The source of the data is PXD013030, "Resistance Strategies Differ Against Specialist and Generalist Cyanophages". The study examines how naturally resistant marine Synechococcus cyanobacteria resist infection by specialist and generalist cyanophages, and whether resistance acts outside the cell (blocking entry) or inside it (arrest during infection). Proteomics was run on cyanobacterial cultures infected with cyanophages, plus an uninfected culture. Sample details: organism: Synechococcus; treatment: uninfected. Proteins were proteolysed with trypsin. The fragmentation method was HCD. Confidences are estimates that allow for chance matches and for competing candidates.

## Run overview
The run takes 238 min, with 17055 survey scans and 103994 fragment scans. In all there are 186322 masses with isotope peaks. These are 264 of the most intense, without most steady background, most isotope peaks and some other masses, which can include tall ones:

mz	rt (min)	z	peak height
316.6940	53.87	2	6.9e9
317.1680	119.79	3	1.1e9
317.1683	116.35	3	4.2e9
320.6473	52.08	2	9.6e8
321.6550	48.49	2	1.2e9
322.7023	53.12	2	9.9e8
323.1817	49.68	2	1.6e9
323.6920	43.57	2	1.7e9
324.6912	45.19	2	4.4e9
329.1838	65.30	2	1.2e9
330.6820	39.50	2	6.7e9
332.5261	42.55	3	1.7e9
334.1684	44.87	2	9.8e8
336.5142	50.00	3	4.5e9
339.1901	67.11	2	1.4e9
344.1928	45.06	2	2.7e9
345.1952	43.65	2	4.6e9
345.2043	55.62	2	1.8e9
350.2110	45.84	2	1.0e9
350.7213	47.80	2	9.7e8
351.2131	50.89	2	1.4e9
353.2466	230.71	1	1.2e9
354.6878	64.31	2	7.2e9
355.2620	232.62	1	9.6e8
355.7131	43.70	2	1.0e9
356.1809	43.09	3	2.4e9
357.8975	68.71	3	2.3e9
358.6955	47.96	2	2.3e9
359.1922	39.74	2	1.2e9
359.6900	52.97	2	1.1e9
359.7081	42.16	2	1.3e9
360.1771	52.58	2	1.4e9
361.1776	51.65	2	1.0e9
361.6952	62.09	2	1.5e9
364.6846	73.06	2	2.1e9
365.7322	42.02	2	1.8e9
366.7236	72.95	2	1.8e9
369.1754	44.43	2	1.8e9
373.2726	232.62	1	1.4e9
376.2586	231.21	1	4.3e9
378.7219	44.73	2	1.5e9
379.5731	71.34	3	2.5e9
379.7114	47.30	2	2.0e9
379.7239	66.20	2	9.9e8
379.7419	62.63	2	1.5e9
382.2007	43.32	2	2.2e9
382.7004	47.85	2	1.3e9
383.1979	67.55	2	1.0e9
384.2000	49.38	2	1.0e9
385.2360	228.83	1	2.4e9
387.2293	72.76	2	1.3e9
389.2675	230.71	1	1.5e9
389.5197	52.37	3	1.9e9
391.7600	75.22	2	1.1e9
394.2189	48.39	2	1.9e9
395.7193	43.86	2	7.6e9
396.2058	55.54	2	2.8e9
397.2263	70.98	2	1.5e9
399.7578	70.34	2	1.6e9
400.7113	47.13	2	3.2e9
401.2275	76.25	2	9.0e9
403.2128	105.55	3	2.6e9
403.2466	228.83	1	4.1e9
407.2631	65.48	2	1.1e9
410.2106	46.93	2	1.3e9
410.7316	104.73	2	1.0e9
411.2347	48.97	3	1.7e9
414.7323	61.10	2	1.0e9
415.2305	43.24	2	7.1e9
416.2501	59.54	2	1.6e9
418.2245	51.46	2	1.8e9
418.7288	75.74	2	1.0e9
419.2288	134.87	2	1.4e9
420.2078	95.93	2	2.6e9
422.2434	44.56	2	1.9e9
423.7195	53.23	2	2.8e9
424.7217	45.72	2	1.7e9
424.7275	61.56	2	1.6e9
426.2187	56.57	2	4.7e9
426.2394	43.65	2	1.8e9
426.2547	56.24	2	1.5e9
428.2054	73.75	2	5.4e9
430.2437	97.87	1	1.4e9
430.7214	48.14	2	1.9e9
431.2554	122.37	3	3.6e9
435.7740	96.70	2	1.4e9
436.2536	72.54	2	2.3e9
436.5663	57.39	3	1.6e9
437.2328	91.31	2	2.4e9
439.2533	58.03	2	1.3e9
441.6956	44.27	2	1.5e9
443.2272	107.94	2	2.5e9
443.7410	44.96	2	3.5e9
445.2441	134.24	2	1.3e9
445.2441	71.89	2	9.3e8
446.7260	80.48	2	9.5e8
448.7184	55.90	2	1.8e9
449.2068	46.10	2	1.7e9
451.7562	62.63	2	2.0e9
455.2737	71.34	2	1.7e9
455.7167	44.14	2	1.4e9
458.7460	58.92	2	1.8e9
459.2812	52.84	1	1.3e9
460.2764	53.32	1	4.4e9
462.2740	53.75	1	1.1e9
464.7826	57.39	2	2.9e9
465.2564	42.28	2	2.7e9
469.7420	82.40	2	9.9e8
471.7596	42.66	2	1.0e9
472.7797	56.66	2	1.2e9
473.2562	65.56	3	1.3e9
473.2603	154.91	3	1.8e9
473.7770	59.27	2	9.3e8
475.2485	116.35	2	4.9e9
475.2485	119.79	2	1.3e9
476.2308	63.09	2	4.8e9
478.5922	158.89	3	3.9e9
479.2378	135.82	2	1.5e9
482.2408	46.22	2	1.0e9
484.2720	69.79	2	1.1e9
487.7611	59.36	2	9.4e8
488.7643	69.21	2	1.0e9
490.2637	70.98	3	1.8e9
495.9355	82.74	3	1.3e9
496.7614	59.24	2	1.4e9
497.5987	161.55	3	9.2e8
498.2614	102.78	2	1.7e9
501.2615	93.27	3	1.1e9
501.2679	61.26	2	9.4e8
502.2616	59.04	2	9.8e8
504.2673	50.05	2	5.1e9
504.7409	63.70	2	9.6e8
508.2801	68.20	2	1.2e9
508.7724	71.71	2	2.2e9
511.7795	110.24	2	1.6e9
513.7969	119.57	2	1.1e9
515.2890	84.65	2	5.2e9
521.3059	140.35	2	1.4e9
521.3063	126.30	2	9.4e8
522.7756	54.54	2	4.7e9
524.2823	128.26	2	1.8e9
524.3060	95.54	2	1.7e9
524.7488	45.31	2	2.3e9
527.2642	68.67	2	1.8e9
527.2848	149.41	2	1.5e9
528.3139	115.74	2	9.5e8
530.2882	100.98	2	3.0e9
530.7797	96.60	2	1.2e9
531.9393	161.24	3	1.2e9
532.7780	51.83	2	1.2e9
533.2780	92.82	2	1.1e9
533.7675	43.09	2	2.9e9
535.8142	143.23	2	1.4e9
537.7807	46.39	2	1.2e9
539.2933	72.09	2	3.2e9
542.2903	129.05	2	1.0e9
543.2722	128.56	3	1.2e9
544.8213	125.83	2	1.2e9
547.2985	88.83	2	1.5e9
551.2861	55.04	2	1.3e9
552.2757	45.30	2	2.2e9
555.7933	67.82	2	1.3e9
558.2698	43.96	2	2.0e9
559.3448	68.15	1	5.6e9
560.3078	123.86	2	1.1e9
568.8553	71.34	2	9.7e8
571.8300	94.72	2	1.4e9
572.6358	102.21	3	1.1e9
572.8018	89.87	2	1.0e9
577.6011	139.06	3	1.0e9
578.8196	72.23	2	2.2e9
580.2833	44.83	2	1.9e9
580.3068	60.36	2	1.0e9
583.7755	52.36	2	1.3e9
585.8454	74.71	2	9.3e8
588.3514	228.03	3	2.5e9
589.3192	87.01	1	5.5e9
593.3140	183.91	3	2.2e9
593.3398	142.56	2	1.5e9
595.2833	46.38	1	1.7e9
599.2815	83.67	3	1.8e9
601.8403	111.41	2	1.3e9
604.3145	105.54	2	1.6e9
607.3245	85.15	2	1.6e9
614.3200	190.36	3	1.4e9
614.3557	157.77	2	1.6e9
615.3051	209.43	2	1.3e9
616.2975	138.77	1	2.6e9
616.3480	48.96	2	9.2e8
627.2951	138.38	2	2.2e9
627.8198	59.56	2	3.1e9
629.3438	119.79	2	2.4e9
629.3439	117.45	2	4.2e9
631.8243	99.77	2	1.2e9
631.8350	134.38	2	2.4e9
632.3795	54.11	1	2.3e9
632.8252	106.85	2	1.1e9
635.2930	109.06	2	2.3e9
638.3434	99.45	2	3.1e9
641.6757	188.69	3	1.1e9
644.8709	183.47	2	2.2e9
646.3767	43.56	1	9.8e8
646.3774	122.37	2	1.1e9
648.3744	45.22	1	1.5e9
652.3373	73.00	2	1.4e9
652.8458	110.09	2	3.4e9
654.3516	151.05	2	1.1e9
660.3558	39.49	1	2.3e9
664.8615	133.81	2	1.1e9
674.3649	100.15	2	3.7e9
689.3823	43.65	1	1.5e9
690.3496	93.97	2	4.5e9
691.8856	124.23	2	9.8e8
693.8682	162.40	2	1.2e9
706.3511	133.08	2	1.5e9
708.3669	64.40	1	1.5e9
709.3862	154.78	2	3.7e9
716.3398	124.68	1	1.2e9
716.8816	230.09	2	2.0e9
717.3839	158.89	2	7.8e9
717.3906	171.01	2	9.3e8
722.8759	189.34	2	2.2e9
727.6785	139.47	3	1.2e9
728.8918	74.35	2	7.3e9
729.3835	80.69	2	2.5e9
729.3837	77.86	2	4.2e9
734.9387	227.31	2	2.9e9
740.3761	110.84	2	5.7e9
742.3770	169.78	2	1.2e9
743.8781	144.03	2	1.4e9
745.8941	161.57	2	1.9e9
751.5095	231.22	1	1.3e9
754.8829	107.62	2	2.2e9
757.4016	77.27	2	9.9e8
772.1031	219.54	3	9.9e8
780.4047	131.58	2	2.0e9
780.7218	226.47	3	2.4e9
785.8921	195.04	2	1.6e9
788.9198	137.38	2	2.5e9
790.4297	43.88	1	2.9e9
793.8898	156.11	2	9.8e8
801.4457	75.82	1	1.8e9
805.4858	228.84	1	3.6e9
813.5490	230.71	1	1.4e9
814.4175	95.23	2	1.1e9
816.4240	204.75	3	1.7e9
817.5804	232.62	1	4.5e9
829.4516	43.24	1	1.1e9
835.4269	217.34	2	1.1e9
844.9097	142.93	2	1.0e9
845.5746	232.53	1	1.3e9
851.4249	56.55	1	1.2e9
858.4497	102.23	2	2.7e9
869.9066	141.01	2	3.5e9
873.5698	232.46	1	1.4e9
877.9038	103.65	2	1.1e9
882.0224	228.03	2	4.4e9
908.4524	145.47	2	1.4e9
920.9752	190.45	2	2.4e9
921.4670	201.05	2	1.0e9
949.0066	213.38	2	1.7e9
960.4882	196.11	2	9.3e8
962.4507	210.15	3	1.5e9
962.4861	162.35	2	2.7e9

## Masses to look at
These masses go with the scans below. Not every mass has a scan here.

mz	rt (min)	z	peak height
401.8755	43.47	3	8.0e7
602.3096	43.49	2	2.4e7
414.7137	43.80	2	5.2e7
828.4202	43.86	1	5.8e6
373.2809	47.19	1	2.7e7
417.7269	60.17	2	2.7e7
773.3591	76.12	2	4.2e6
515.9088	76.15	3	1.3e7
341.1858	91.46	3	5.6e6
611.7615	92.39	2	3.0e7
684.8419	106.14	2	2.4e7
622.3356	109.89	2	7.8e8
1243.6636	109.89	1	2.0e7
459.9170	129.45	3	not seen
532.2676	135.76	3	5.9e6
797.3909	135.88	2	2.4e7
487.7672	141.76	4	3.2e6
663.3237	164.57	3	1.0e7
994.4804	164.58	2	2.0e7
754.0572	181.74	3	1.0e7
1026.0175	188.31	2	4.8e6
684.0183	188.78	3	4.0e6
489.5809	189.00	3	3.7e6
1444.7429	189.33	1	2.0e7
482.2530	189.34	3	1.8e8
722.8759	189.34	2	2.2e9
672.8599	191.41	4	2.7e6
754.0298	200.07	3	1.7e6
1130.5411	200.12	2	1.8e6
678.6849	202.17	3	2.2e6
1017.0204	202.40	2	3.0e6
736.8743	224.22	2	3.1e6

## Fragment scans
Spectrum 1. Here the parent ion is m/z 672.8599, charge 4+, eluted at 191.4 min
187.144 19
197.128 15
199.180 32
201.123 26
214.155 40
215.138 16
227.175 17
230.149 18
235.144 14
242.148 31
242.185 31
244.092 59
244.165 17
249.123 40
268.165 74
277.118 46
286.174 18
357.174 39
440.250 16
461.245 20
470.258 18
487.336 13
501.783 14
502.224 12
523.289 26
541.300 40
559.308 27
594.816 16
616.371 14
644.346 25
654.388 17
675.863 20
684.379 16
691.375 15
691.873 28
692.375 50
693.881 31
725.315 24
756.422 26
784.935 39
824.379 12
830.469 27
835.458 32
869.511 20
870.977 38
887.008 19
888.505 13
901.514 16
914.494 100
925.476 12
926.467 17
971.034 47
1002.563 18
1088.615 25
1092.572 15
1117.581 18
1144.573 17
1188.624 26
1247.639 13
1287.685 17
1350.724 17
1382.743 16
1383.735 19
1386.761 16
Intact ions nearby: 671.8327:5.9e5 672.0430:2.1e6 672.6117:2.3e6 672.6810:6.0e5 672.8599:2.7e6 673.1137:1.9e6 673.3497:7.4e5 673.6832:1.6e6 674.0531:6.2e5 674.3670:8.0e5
Ion assignments:
* 487.336 = y4
* 616.371 = y5 +E
* 901.514 = y8 +GDL
* 1002.563 = y9 +T
* 501.783 = y9++
* 1117.581 = y10 +D
* 1188.624 = y11 +A
* 594.816 = y11++
* 1287.685 = y12 +V
* 644.346 = y12++
* 1386.761 = y13 +V
* 693.881 = y13++
* 784.935 = y15-H2O++
* 1383.735 = b13-H2O
Peptide: (+42.01)-ATLLDQLSAM(+15.99)TVVVADTGDLEAIRK (90%)

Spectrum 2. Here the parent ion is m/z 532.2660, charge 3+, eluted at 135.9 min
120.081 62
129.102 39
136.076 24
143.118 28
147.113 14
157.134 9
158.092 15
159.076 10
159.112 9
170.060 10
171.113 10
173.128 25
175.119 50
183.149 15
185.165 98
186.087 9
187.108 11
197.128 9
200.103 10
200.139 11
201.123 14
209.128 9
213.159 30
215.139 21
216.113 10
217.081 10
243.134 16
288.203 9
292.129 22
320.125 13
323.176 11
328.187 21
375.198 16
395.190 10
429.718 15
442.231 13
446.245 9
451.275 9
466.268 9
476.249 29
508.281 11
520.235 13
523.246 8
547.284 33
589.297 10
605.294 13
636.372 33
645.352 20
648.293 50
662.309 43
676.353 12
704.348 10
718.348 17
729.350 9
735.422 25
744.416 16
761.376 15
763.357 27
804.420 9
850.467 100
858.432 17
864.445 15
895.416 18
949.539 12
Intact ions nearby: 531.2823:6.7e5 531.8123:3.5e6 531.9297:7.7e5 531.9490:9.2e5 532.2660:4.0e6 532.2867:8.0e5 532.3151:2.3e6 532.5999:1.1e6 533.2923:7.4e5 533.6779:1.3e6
Ion assignments:
* 175.119 = y1 +R
* 375.198 = y3 +AE
* 476.249 = y4 +T
* 547.284 = y5 +A
* 662.309 = y6 +D
* 763.357 = y7 +T
* 243.134 = b2 +LE
* 442.231 = b4 +QA
* 589.297 = b5 +F
* 158.092 = y1-NH3
* 858.432 = y8-H2O
* 429.718 = y8-H2O++
* 215.139 = a2
* 120.081 = imm(F)
Peptide: LEQAFELTDATAER as its M+1 isotope (99%)

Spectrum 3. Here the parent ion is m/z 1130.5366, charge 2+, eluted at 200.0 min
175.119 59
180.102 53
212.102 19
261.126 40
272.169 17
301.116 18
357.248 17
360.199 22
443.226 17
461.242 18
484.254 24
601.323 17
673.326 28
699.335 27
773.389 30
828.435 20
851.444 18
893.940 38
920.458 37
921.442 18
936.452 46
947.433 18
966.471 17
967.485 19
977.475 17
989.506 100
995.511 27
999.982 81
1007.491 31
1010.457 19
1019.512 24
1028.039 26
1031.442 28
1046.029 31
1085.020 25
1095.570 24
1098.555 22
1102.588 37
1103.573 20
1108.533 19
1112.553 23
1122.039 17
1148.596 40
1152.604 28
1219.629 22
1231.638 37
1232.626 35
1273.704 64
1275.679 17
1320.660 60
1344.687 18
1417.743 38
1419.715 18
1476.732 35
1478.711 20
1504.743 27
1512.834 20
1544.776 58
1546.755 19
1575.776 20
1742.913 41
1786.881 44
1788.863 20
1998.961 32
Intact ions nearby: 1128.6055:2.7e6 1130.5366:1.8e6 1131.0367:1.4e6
Ion assignments:
* 175.119 = y1 +R
* 989.506 = y8
* 1102.588 = y9 +L
* 1231.638 = y10 +E
* 1504.743 = y12 +C(+57.02)L
* 1575.776 = y13 +A
* 1786.881 = y15 +PN
* 893.940 = y15++
* 1998.961 = y17 +PD
* 999.982 = y17++
* 261.126 = b2 +IM(+15.99)
* 461.242 = int ALEF
Peptide: IM(+15.99)PDPNAC(+57.02)LELPEQALEFR as its M+1 isotope (90%)

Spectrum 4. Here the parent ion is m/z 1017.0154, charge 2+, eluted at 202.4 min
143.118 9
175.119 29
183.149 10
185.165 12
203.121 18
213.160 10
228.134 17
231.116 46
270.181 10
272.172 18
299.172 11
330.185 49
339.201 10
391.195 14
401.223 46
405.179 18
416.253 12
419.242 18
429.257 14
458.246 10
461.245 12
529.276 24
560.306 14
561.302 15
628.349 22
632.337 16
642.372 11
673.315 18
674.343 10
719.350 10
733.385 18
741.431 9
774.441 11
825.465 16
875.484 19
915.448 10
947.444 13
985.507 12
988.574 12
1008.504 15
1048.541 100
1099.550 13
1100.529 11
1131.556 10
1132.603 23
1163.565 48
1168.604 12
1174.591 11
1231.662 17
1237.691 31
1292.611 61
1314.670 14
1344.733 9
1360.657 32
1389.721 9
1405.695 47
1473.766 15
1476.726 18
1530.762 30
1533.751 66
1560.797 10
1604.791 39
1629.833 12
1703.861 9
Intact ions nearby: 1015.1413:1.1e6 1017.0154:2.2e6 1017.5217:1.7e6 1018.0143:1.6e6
Ion assignments:
* 175.119 = y1 +R
* 391.195 = y3 +SE
* 561.302 = y5 +GL
* 632.337 = y6 +A
* 733.385 = y7 +T
* 1048.541 = y10 +PFA
* 1163.565 = y11 +D
* 1292.611 = y12 +E
* 1405.695 = y13 +L
* 1476.726 = y14 +A
* 1533.751 = y15 +G
* 1604.791 = y16 +A
* 1703.861 = y17 +V
* 231.116 = b2 +VM
* 330.185 = b3 +V
* 429.257 = b4 +V
* 628.349 = b7 +AGA
* 741.431 = b8 +L
* 985.507 = b10 +ED
* 203.121 = a2
* 1008.504 = p-NH3++
* 228.134 = int VAG
* 270.181 = int VVA
* 299.172 = int VAGA
* 401.223 = int MVVA
Peptide: VMVVAGALEDPFATAGLSER (90%)
Another precursor seems to contribute: SGLM(+15.99)VGLGETDDEVIDVLR, 2+, precursor 1017.51. Ions: b4 405.179, y10 1174.591, y12 1360.657, y14 1530.762, y15 1629.833

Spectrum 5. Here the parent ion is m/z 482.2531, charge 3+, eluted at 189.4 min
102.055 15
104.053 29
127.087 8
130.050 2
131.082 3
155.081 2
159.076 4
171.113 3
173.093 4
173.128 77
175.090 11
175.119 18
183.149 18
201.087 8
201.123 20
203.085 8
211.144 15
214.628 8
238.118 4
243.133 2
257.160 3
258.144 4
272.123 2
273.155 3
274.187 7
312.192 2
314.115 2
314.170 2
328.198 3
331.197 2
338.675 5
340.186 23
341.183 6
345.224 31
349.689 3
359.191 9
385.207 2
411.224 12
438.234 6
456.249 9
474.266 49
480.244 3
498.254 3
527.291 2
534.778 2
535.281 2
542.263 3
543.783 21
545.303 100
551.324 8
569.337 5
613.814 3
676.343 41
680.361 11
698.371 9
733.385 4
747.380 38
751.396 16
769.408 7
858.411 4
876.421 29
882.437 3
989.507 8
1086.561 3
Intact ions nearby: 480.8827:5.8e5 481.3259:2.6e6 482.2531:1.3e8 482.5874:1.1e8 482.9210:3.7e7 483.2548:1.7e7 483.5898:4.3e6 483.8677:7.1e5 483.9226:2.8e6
Ion assignments:
* 175.119 = y1 +R
* 274.187 = y2 +V
* 345.224 = y3 +A
* 474.266 = y4 +E
* 545.303 = y5 +A
* 273.155 = y5++
* 676.343 = y6 +M
* 338.675 = y6++
* 747.380 = y7 +A
* 876.421 = y8 +E
* 989.507 = y9 +L
* 1086.561 = y10 +P
* 543.783 = y10++
* 201.123 = b2 +SL
* 258.144 = b3 +G
* 359.191 = b4 +T
* 456.249 = b5 +P
* 698.371 = b7 +LE
* 769.408 = b8 +A
* 257.160 = y2-NH3
* 328.198 = y3-NH3
* 527.291 = y5-H2O
* 858.411 = y8-H2O
* 534.778 = y10-H2O++
* 613.814 = y12-H2O++
* 341.183 = b4-H2O
* 438.234 = b5-H2O
* 680.361 = b7-H2O
* 751.396 = b8-H2O
* 882.437 = b9-H2O
* 173.128 = a2
* 331.197 = a4
* 131.082 = int GT-CO
* 159.076 = int GT
* 171.113 = int LG
* 173.093 = int EA-CO
* 175.090 = int AM-CO
* 183.149 = int PL-CO
* 201.087 = int EA
* 203.085 = int AM
* 211.144 = int PL
* 243.133 = int LE
* 272.123 = int AEA
* 312.192 = int TPL
* 314.170 = int LEA
* 340.186 = int PLE
* 411.224 = int PLEA
* 542.263 = int PLEAM
* 102.055 = imm(E)
* 104.053 = imm(M)
* 535.281 = y10-H2O++ iso1
Peptide: SLGTPLEAMAEAVR (99%)

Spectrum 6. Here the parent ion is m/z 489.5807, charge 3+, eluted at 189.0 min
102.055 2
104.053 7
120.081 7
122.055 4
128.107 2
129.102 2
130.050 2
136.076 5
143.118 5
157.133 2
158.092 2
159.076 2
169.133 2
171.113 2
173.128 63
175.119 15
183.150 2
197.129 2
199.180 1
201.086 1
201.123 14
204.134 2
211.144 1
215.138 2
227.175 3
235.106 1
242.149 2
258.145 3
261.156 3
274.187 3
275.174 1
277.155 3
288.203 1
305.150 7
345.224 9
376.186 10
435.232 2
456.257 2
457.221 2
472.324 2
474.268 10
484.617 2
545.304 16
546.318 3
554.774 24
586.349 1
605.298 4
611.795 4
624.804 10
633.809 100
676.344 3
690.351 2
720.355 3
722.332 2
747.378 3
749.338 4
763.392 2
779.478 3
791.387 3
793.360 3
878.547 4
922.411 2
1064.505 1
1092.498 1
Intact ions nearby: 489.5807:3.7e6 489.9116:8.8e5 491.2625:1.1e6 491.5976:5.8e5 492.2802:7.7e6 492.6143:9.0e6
Against scan 5, this peptide measures about 21.98 Da heavier. Shared peaks include scan 5's b3, y1, y2, y3, y4, y5, y6 and y7. Moved by the same mass, divided by the ion's charge: scan 5's b7 to 720.355, b8 to 791.387, y10++ to 554.774.
Ion assignments:
* 175.119 = y1 +R
* 274.187 = y2 +V
* 345.224 = y3 +A
* 474.268 = y4 +E
* 545.304 = y5 +A
* 676.344 = y6 +M
* 747.378 = y7 +A
* 554.774 = y10++ +PLE(+21.98)
* 605.298 = y11++ +T
* 633.809 = y12++ +G
* 690.351 = y13++ +L
* 201.123 = b2 +SL
* 258.145 = b3 +G
* 720.355 = b7
* 791.387 = b8 +A
* 158.092 = y1-NH3
* 456.257 = y4-H2O
* 624.804 = y12-H2O++
* 173.128 = a2
* 763.392 = a8
* 143.118 = int LG-CO
* 159.076 = int GT
* 171.113 = int LG
* 183.150 = int PL-CO
* 201.086 = int AE
* 211.144 = int PL
* 102.055 = imm(E)
* 104.053 = imm(M)
Peptide: SLGTPLEAMAEAVR plus a sodium ion in place of a proton (+21.982 Da), site not determined (90%)

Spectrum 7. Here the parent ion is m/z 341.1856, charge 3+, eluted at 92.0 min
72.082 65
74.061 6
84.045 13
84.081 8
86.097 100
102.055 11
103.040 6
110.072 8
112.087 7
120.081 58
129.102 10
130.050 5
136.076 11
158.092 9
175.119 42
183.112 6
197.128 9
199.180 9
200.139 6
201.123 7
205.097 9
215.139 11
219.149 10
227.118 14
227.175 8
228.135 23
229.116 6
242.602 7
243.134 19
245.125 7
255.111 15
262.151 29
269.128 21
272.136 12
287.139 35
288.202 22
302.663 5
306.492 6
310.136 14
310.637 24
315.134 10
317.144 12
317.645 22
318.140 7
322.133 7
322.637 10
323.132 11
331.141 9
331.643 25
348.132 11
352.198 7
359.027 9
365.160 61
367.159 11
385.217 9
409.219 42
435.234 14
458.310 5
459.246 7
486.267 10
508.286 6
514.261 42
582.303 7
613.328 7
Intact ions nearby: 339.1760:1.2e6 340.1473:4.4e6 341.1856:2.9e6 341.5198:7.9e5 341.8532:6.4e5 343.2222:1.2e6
Ion assignments:
* 175.119 = y1 +R
* 262.151 = y2 +S
* 409.219 = y3 +F
* 508.286 = y4 +V
* 272.136 = b2 +DR
* 385.217 = b3 +L
* 514.261 = b4 +E
* 613.328 = b5 +V
* 158.092 = y1-NH3
* 245.125 = y2-NH3
* 255.111 = b2-NH3
* 486.267 = a4
* 201.123 = int EV-CO
* 215.139 = int LE-CO
* 229.116 = int EV
* 243.134 = int LE
* 72.082 = imm(V)
* 84.045 = imm(E-H2O)
* 86.097 = imm(L/I)
* 102.055 = imm(E)
* 112.087 = imm(R-NH3)
* 120.081 = imm(F)
Peptide: DRLEVFSR (99%)

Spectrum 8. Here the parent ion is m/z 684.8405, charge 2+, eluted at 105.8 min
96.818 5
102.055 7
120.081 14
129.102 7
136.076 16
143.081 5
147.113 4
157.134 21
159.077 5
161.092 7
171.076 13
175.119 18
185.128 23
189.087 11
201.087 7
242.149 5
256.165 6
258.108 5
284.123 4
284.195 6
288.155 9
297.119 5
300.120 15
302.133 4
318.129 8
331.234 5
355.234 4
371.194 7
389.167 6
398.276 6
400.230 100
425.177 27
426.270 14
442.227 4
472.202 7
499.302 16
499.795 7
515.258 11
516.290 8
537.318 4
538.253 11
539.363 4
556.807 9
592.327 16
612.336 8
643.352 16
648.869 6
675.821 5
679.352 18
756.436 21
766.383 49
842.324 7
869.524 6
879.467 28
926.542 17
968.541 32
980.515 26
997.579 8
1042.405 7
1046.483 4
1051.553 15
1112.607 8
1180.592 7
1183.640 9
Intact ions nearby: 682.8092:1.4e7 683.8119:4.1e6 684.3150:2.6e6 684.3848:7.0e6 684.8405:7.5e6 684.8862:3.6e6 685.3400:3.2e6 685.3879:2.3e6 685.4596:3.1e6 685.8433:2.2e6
Ion assignments:
* 175.119 = y1 +R
* 516.290 = y4 +NNL
* 679.352 = y5 +Y
* 766.383 = y6 +S
* 879.467 = y7 +L
* 980.515 = y8 +T
* 1051.553 = y9 +A
* 1180.592 = y10 +E
* 189.087 = b2 +ST
* 318.129 = b3 +E
* 389.167 = b4 +A
* 171.076 = b2-H2O
* 300.120 = b3-H2O
* 472.202 = b5-H2O
* 161.092 = a2
* 284.123 = int TEA-H2O
* 302.133 = int TEA
* 102.055 = imm(E)
* 136.076 = imm(Y)
Peptide: STEATLSYNNLR (99%)
Another precursor seems to contribute: ALADAGLLKDPQR, 2+, precursor 684.38. Ions: b2 185.128, b3 256.165, b4 371.194, y3 400.230, b5 442.227, y4 515.258, b7 612.336, y5 643.352, y6 756.436, y7 869.524, y8 926.542, b10 968.541, y9 997.579, y10 1112.607, y11 1183.640

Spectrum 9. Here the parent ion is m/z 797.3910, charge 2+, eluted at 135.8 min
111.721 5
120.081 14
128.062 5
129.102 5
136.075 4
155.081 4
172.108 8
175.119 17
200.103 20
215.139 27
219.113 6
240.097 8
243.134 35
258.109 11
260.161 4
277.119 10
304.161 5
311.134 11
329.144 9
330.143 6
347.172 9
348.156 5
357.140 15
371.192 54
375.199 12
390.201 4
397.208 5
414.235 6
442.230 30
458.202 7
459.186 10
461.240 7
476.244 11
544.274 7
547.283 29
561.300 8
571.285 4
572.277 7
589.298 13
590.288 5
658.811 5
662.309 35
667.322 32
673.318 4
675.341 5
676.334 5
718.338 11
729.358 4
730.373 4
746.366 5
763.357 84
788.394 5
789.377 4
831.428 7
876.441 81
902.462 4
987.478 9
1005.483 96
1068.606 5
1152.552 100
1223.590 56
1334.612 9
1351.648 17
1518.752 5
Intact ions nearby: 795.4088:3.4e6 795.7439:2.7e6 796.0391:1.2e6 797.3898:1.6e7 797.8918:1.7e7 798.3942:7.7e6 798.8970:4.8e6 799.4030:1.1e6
Ion assignments:
* 175.119 = y1 +R
* 304.161 = y2 +E
* 375.199 = y3 +A
* 476.244 = y4 +T
* 547.283 = y5 +A
* 662.309 = y6 +D
* 763.357 = y7 +T
* 876.441 = y8 +L
* 1005.483 = y9 +E
* 1152.552 = y10 +F
* 1223.590 = y11 +A
* 1351.648 = y12 +Q
* 676.334 = y12++
* 243.134 = b2 +LE
* 371.192 = b3 +Q
* 442.230 = b4 +A
* 589.298 = b5 +F
* 718.338 = b6 +E
* 831.428 = b7 +L
* 987.478 = y9-H2O
* 1334.612 = y12-NH3
* 667.322 = y12-H2O++
* 571.285 = b5-H2O
* 572.277 = b5-NH3
* 215.139 = a2
* 414.235 = a4
* 561.300 = a5
* 172.108 = int QA-CO
* 200.103 = int QA
* 219.113 = int AF
* 240.097 = int EQ-H2O
* 258.109 = int EQ
* 277.119 = int FE
* 311.134 = int EQA-H2O
* 329.144 = int EQA
* 330.143 = int AFE-H2O
* 347.172 = int QAF
* 348.156 = int AFE
* 390.201 = int FEL
* 461.240 = int AFEL
* 120.081 = imm(F)
Peptide: LEQAFELTDATAER (99%)

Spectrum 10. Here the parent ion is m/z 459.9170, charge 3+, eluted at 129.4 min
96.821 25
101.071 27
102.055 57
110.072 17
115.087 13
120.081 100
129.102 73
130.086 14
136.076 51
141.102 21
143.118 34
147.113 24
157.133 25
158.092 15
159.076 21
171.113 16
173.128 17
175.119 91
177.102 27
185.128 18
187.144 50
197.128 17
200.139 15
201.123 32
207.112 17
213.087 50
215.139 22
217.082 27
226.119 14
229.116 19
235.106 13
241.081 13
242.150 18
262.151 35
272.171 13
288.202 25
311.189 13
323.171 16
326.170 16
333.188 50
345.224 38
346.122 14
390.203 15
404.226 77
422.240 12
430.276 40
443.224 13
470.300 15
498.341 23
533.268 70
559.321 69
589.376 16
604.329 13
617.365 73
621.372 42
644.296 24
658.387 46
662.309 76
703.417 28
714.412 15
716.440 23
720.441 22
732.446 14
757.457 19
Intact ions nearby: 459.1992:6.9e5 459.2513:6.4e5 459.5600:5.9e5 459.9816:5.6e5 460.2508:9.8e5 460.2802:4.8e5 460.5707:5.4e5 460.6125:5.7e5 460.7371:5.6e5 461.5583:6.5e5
Ion assignments:
* 175.119 = y1 +R
* 262.151 = y2 +S
* 333.188 = y3 +A
* 404.226 = y4 +A
* 533.268 = y5 +E
* 662.309 = y6 +E
* 470.300 = b4
* 617.365 = b5 +F
* 716.440 = b6 +V
* 158.092 = y1-NH3
* 644.296 = y6-H2O
* 390.203 = int IEF
* 102.055 = imm(E)
* 120.081 = imm(F)
Peptide: KVIEFVEEAASR (99%)

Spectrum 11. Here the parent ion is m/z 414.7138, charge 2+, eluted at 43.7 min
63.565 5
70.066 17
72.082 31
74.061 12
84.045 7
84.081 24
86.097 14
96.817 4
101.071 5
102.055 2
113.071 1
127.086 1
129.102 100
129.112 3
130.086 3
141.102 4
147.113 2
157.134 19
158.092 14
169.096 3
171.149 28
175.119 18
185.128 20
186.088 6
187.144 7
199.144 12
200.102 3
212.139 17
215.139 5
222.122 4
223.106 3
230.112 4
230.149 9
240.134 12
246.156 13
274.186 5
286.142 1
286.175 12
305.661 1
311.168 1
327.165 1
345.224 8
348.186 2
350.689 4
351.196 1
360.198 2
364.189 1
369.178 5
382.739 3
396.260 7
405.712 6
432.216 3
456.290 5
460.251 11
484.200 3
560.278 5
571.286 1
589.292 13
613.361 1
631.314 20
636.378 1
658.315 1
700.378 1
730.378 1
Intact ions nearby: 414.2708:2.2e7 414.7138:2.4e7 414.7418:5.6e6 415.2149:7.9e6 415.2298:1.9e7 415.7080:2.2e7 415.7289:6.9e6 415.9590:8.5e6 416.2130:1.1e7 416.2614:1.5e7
Ion assignments:
* 175.119 = y1 +R
* 274.186 = y2 +V
* 345.224 = y3 +A
* 460.251 = y4 +D
* 589.292 = y5 +E
* 240.134 = b2 +(-17.03)-QK
* 369.178 = b3 +E
* 484.200 = b4 +D
* 158.092 = y1-NH3
* 571.286 = y5-H2O
* 286.142 = y5-H2O++
* 350.689 = y6-NH3++
* 222.122 = b2-H2O
* 223.106 = b2-NH3
* 84.045 = a1
* 212.139 = a2
* 405.712 = p-H2O++
* 72.082 = imm(V)
* 84.081 = imm(K-NH3)
* 101.071 = imm(Q)
* 102.055 = imm(E)
* 129.112 = imm(R)
Peptide: (-17.03)-QKEDAVR (99%)

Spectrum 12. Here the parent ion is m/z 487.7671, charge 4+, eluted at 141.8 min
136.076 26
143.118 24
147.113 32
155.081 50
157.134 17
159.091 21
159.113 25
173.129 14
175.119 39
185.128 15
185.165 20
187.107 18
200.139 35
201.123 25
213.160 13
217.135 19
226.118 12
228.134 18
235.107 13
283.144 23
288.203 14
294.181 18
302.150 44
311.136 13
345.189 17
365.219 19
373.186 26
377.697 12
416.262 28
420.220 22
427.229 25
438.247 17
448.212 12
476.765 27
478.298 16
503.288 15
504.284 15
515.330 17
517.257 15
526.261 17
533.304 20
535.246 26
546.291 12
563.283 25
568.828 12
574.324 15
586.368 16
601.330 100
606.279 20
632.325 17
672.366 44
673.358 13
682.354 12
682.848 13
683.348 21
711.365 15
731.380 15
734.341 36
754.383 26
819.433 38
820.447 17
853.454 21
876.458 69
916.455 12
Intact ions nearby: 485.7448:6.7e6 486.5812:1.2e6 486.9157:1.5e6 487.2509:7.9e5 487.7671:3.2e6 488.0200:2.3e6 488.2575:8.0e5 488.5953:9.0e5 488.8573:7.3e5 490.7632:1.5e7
Ion assignments:
* 147.113 = y1 +K
* 546.291 = y5
* 683.348 = y6 +H
* 754.383 = y7 +A
* 377.697 = y7++
* 853.454 = y8 +V
* 427.229 = y8++
* 476.765 = y9++ +V
* 533.304 = y10++ +L
* 568.828 = y11++ +A
* 574.324 = y16+++
* 228.134 = b2 +(+57.02)-GL
* 711.365 = b6
* 601.330 = b17+++
* 200.139 = a2
Peptide: (+57.02)-GLKPEETALVVAHDAVNK (65%) / something else (35%)

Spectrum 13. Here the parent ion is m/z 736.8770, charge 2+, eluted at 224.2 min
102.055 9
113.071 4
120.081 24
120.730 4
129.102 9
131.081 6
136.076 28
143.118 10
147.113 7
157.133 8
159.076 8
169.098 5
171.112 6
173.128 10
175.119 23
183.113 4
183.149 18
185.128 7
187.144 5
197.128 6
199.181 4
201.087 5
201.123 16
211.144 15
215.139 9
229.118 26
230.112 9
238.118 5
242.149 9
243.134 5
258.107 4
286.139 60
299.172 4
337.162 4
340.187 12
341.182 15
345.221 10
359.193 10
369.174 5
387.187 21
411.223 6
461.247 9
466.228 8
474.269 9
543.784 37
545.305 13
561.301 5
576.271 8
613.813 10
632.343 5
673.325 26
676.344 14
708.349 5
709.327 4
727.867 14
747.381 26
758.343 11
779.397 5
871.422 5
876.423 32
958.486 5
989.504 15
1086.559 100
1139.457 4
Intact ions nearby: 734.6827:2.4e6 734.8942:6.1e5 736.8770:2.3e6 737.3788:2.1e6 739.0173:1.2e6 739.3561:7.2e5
Compared with scan 5, the neutral mass is about 28.00 Da heavier. The peaks in common include scan 5's y4, y5, y6, y7, y8, y9, y10 and y10++. Moved by the same mass: that scan's b2 to 229.118, b3 to 286.139, b4 to 387.187.
Ion assignments:
* 175.119 = y1 +R
* 345.221 = y3 +AV
* 474.269 = y4 +E
* 545.305 = y5 +A
* 676.344 = y6 +M
* 747.381 = y7 +A
* 876.423 = y8 +E
* 989.504 = y9 +L
* 1086.559 = y10 +P
* 543.784 = y10++
* 229.118 = b2 +S(+27.99)L
* 286.139 = b3 +G
* 387.187 = b4 +T
* 613.813 = y12-H2O++
* 369.174 = b4-H2O
* 466.228 = b5-H2O
* 708.349 = b7-H2O
* 779.397 = b8-H2O
* 201.123 = a2
* 359.193 = a4
* 727.867 = p-H2O++
* 131.081 = int GT-CO
* 143.118 = int LG-CO
* 159.076 = int GT
* 171.112 = int LG
* 183.149 = int PL-CO
* 201.087 = int EA
* 211.144 = int PL
* 215.139 = int LE-CO
* 243.134 = int LE
* 340.187 = int PLE
* 411.223 = int PLEA
* 102.055 = imm(E)
Peptide: S(+27.99)LGTPLEAMAEAVR (60%) / (+27.99)-SLGTPLEAMAEAVR (20%) / SLGT(+27.99)PLEAMAEAVR (5%)

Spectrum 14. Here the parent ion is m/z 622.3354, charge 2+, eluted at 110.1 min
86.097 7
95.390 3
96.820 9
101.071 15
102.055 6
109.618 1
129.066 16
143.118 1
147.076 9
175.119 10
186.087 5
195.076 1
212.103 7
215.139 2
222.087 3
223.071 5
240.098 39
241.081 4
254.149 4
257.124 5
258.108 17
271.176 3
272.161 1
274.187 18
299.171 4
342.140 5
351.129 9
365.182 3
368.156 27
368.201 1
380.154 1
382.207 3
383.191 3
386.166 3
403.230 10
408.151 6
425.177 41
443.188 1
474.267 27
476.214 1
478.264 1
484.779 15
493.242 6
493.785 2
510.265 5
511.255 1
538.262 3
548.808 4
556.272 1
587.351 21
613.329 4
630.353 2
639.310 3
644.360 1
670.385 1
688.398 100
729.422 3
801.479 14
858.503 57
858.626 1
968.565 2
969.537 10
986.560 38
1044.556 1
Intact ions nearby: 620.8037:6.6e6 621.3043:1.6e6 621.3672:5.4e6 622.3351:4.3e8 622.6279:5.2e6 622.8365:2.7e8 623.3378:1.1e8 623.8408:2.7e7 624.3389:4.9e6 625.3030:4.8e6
Ion assignments:
* 175.119 = y1 +R
* 274.187 = y2 +V
* 403.230 = y3 +E
* 474.267 = y4 +A
* 587.351 = y5 +L
* 688.398 = y6 +T
* 801.479 = y7 +I
* 858.503 = y8 +G
* 986.560 = y9 +Q
* 493.785 = y9++
* 258.108 = b2 +EQ
* 386.166 = b3 +Q
* 443.188 = b4 +G
* 556.272 = b5 +I
* 670.385 = y6-H2O
* 969.537 = y9-NH3
* 484.779 = y9-H2O++
* 548.808 = y10-H2O++
* 240.098 = b2-H2O
* 241.081 = b2-NH3
* 368.156 = b3-H2O
* 425.177 = b4-H2O
* 538.262 = b5-H2O
* 639.310 = b6-H2O
* 102.055 = a1
* 613.329 = p-H2O++
* 186.087 = int QG
* 215.139 = int IT
* 254.149 = int GIT-H2O
* 257.124 = int QQ
* 272.161 = int GIT
* 299.171 = int QGI
* 86.097 = imm(L/I)
* 101.071 = imm(Q)
Peptide: EQQGITLAEVR (99%)

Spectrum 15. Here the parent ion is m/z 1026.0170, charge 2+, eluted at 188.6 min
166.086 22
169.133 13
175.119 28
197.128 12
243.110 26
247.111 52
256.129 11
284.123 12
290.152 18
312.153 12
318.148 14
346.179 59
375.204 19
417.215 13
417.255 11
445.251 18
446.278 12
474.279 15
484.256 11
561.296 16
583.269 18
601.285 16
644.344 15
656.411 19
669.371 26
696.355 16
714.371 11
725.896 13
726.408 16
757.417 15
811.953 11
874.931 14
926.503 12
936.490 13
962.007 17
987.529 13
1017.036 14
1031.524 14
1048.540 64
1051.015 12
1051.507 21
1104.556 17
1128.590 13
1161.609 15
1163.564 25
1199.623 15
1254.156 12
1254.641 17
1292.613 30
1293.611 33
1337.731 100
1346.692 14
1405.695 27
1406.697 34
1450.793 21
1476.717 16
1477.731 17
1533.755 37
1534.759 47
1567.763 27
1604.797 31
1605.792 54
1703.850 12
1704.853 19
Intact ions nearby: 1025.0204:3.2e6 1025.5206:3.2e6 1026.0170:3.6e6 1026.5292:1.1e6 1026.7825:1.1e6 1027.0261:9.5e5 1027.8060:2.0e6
Ion assignments:
* 175.119 = y1 +R
* 561.296 = y5
* 1048.540 = y10
* 1163.564 = y11 +D
* 1292.613 = y12 +E
* 1405.695 = y13 +L
* 1476.717 = y14 +A
* 1533.755 = y15 +G
* 1604.797 = y16 +A
* 1703.850 = y17 +V
* 247.111 = b2 +VM(+15.99)
* 346.179 = b3 +V
* 445.251 = b4 +V
* 644.344 = b7 +AGA
* 757.417 = b8 +L
* 1031.524 = y10-NH3
* 417.255 = a4
* 417.215 = int M(+15.99)VVA
* 1293.611 = y12 iso1
* 1406.697 = y13 iso1
* 1477.731 = y14 iso1
* 1534.759 = y15 iso1
* 1605.792 = y16 iso1
* 1704.853 = y17 iso1
Peptide: VM(+15.99)VVAGALEDPFATAGLSER as its M+2 isotope (90%)

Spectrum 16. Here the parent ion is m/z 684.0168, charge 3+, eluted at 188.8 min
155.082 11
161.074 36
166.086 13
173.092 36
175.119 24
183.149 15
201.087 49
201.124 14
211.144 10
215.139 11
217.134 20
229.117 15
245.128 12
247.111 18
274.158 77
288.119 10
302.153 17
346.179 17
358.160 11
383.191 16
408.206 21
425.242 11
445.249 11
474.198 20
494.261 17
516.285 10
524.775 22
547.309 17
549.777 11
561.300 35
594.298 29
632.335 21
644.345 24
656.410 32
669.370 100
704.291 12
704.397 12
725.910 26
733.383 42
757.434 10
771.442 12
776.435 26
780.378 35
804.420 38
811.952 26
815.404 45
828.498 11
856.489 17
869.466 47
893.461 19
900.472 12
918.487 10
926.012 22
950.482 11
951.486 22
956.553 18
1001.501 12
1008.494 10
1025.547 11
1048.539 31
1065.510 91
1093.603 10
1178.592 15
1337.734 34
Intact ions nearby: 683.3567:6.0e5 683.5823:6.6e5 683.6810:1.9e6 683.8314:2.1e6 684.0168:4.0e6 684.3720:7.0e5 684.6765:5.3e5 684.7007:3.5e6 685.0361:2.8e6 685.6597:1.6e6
Ion assignments:
* 175.119 = y1 +R
* 561.300 = y5
* 632.335 = y6 +A
* 733.383 = y7 +T
* 804.420 = y8 +A
* 951.486 = y9 +F
* 1048.539 = y10 +P
* 524.775 = y10++
* 247.111 = b2 +VM(+15.99)
* 346.179 = b3 +V
* 445.249 = b4 +V
* 516.285 = b5 +A
* 644.345 = b7 +GA
* 757.434 = b8 +L
* 1001.501 = b10 +ED
* 893.461 = y18-NH3++
* 358.160 = int LED
Peptide: VM(+15.99)VVAGALEDPFATAGLSER as its M+1 isotope (99%)

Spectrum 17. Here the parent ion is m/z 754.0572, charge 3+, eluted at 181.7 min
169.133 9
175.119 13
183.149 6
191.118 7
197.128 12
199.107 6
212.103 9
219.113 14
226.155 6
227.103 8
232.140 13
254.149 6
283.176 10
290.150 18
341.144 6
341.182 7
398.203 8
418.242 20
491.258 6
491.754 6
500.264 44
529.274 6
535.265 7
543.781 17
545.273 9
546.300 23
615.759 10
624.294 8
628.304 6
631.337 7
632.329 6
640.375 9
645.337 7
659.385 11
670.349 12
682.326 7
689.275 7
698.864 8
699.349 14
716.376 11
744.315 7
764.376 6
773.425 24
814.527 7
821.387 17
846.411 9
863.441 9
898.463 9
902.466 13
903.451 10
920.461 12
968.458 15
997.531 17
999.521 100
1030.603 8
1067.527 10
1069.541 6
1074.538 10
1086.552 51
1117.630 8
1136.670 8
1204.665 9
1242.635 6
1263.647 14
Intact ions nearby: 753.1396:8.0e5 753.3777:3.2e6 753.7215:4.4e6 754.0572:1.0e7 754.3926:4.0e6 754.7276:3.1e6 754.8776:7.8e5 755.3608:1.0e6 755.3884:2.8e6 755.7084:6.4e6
Ion assignments:
* 175.119 = y1 +R
* 232.140 = y2 +G
* 418.242 = y4 +SV
* 546.300 = y5 +Q
* 659.385 = y6 +L
* 773.425 = y7 +N
* 902.466 = y8 +E
* 999.521 = y9 +P
* 500.264 = y9++
* 1086.552 = y10 +S
* 543.781 = y10++
* 1242.635 = y12 +GV
* 670.349 = y13++ +P
* 698.864 = y14++ +G
* 219.113 = b2 +FA
* 290.150 = b3 +A
* 645.337 = b6 +LNQ
* 716.376 = b7 +A
* 863.441 = b8 +F
* 920.461 = b9 +G
* 1074.538 = b11 +PG
* 529.274 = y5-NH3
* 491.258 = y9-H2O++
* 491.754 = y9-NH3++
* 535.265 = y10-NH3++
* 628.304 = b6-NH3
* 699.349 = b7-NH3
* 846.411 = b8-NH3
* 191.118 = a2
* 199.107 = int PE-CO
* 212.103 = int GPG
* 227.103 = int PE
* 254.149 = int PGV
* 341.144 = int PEN
* 341.182 = int PGVS
Peptide: FAALNQAFGPGVSPENLQSVGR as its M+1 isotope (99%)

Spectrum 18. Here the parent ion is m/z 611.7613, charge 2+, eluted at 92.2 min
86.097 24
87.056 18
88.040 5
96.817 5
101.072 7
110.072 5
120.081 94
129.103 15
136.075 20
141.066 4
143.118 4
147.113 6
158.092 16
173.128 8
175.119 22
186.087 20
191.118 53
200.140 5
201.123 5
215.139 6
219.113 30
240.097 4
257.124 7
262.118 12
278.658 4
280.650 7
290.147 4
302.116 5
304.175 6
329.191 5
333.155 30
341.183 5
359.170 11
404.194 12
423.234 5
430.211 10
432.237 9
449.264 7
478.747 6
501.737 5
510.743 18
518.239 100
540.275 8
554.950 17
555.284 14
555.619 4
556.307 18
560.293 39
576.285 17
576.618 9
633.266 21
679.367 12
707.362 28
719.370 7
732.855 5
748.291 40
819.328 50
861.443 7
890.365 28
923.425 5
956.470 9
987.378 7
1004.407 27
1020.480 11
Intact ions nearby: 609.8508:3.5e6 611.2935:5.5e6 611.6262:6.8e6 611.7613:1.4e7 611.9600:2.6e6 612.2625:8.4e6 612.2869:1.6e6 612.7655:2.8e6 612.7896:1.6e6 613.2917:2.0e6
Ion assignments:
* 175.119 = y1 +R
* 290.147 = y2 +D
* 518.239 = y4 +PM
* 633.266 = y5 +D
* 748.291 = y6 +D
* 819.328 = y7 +A
* 890.365 = y8 +A
* 1004.407 = y9 +N
* 219.113 = b2 +AF
* 333.155 = b3 +N
* 404.194 = b4 +A
* 158.092 = y1-NH3
* 987.378 = y9-NH3
* 191.118 = a2
* 186.087 = int NA
* 257.124 = int NAA
* 262.118 = int FN
* 87.056 = imm(N)
* 88.040 = imm(D)
* 120.081 = imm(F)
Peptide: AFNAADDPMDR (99%)

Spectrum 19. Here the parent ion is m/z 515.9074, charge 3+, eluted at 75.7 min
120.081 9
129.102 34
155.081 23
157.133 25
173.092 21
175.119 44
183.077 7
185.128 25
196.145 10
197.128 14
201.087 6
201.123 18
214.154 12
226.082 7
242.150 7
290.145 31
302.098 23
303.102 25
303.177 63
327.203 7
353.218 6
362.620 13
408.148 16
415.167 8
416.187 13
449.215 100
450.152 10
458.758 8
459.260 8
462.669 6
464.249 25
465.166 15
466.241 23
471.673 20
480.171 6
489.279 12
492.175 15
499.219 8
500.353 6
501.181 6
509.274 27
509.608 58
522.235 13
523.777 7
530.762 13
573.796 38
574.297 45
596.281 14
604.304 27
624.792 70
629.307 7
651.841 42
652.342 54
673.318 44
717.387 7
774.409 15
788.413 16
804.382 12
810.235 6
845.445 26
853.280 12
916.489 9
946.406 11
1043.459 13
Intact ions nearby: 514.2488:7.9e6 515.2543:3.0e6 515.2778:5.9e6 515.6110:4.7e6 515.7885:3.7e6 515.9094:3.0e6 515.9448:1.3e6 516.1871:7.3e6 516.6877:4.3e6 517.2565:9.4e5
Ion assignments:
* 175.119 = y1 +R
* 303.177 = y2 +Q
* 466.241 = y7++
* 530.762 = y8++ +E
* 596.281 = y9++ +M
* 624.792 = y10++ +G
* 673.318 = y11++ +P
* 449.215 = y11+++
* 201.087 = b2 +EA
* 183.077 = b2-H2O
* 173.092 = a2
* 415.167 = int PGME
* 629.307 = int PYRPD
Peptide: EAPGMEPYRPDQR (95%)

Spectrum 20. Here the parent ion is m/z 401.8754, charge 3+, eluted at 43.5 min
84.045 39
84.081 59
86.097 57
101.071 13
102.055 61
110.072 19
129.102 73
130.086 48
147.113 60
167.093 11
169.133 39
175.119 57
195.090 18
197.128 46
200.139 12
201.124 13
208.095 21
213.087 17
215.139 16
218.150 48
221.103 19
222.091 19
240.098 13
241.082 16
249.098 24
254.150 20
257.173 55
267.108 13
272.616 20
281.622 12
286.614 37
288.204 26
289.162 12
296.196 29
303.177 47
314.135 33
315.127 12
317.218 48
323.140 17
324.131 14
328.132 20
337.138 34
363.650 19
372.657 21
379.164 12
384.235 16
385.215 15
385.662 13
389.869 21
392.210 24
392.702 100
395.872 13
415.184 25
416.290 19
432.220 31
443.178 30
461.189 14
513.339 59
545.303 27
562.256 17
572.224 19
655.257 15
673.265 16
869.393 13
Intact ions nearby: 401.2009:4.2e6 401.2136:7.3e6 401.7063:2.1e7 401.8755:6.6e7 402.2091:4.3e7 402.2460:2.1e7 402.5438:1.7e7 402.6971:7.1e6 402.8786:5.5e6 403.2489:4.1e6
Ion assignments:
* 147.113 = y1 +K
* 218.150 = y2 +A
* 317.218 = y3 +V
* 416.290 = y4 +V
* 513.339 = y5 +P
* 257.173 = y5++
* 267.108 = b2 +EH
* 324.131 = b3 +G
* 461.189 = b4 +H
* 129.102 = y1-H2O
* 130.086 = y1-NH3
* 200.139 = y2-H2O
* 201.124 = y2-NH3
* 249.098 = b2-H2O
* 443.178 = b4-H2O
* 222.091 = b4-H2O++
* 572.224 = b5-H2O
* 286.614 = b5-H2O++
* 673.265 = b6-H2O
* 337.138 = b6-H2O++
* 385.662 = b7-H2O++
* 869.393 = b8-H2O
* 102.055 = a1
* 395.872 = p-H2O+++
* 296.196 = int PVV
* 84.045 = imm(E-H2O)
* 84.081 = imm(K-NH3)
* 110.072 = imm(H)
Peptide: EHGHETPVVAK (99%)

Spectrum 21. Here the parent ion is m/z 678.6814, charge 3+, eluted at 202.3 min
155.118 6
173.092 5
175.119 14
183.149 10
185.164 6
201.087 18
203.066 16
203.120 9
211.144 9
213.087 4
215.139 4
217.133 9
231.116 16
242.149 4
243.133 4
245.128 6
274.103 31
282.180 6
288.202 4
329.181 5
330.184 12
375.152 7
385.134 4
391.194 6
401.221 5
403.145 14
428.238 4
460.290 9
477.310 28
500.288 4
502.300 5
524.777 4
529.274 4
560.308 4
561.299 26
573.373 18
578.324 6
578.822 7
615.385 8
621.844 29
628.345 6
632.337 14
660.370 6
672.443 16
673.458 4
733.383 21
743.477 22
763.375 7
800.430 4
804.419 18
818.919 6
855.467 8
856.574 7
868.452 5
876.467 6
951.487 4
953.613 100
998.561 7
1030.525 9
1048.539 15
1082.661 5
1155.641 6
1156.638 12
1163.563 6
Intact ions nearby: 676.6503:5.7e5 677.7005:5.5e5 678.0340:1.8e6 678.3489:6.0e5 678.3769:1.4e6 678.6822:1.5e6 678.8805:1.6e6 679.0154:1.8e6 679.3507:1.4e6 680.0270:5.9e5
Ion assignments:
* 175.119 = y1 +R
* 391.194 = y3 +SE
* 561.299 = y5 +GL
* 632.337 = y6 +A
* 733.383 = y7 +T
* 804.419 = y8 +A
* 951.487 = y9 +F
* 1048.539 = y10 +P
* 524.777 = y10++
* 1163.563 = y11 +D
* 231.116 = b2 +VM
* 330.184 = b3 +V
* 500.288 = b5 +VA
* 628.345 = b7 +GA
* 1030.525 = y10-H2O
* 203.120 = a2
* 242.149 = int GAL
* 329.181 = int AGLS
* 401.221 = int MVVA
Peptide: VMVVAGALEDPFATAGLSER as its M+1 isotope (99%)

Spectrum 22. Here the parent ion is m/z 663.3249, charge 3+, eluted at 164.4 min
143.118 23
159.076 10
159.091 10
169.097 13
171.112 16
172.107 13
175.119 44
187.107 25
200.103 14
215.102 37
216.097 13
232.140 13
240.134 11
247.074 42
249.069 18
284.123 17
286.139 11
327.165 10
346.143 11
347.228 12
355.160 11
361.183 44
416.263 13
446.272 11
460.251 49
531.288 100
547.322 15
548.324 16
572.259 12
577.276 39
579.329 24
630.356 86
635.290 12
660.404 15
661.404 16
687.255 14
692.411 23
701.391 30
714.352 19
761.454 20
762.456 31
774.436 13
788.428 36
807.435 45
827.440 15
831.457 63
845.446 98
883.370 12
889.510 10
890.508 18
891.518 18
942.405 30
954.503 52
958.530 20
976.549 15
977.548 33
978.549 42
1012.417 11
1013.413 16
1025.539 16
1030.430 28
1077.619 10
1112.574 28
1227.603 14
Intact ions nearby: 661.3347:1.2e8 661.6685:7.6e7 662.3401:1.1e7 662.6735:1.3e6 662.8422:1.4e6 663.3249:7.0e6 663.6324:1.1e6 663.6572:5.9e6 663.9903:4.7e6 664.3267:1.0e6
Ion assignments:
* 175.119 = y1 +R
* 361.183 = y3 +GE
* 460.251 = y4 +V
* 531.288 = y5 +A
* 630.356 = y6 +V
* 701.391 = y7 +A
* 788.428 = y8 +S
* 845.446 = y9 +G
* 958.530 = y10 +L
* 215.102 = b2 +VD
* 687.255 = b6
* 1030.430 = b9 +LTE
* 827.440 = y9-H2O
* 883.370 = b8-H2O
* 1012.417 = b9-H2O
* 1013.413 = b9-NH3
* 187.107 = a2
* 143.118 = int LG-CO
* 159.076 = int SA
* 171.112 = int LG
* 216.097 = int GSA
* 286.139 = int VGE
Peptide: VDENNDLTELGSAVAVGER (99%)

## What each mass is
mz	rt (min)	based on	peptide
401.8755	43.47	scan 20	EHGHETPVVAK
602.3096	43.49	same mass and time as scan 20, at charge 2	EHGHETPVVAK
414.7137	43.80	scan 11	(-17.03)-QKEDAVR
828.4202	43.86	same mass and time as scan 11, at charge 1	(-17.03)-QKEDAVR
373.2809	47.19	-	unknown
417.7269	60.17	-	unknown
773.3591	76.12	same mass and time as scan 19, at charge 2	EAPGMEPYRPDQR
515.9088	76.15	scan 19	EAPGMEPYRPDQR
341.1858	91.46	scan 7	DRLEVFSR
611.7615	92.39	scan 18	AFNAADDPMDR
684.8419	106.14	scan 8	STEATLSYNNLR
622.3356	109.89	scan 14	EQQGITLAEVR
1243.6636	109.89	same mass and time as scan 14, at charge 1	EQQGITLAEVR
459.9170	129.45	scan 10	KVIEFVEEAASR
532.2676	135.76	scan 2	LEQAFELTDATAER as its M+1 isotope
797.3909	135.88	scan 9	LEQAFELTDATAER
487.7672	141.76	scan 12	(+57.02)-GLKPEETALVVAHDAVNK (uncertain)
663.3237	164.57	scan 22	VDENNDLTELGSAVAVGER
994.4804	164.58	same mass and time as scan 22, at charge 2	VDENNDLTELGSAVAVGER
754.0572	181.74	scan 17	FAALNQAFGPGVSPENLQSVGR as its M+1 isotope
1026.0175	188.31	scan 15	VM(+15.99)VVAGALEDPFATAGLSER as its M+2 isotope
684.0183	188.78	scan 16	VM(+15.99)VVAGALEDPFATAGLSER as its M+1 isotope
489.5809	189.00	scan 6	SLGTPLEAMAEAVR + a sodium ion in place of a proton (+21.982 Da) (site open)
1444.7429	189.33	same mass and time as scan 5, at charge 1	SLGTPLEAMAEAVR
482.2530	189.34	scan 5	SLGTPLEAMAEAVR
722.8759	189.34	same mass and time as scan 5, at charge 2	SLGTPLEAMAEAVR
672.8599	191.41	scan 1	(+42.01)-ATLLDQLSAM(+15.99)TVVVADTGDLEAIRK
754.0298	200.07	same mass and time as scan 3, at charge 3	IM(+15.99)PDPNAC(+57.02)LELPEQALEFR as its M+1 isotope
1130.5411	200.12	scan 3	IM(+15.99)PDPNAC(+57.02)LELPEQALEFR as its M+1 isotope
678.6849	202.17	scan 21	VMVVAGALEDPFATAGLSER as its M+1 isotope
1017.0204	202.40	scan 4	VMVVAGALEDPFATAGLSER
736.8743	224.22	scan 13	S(+27.99)LGTPLEAMAEAVR (site uncertain)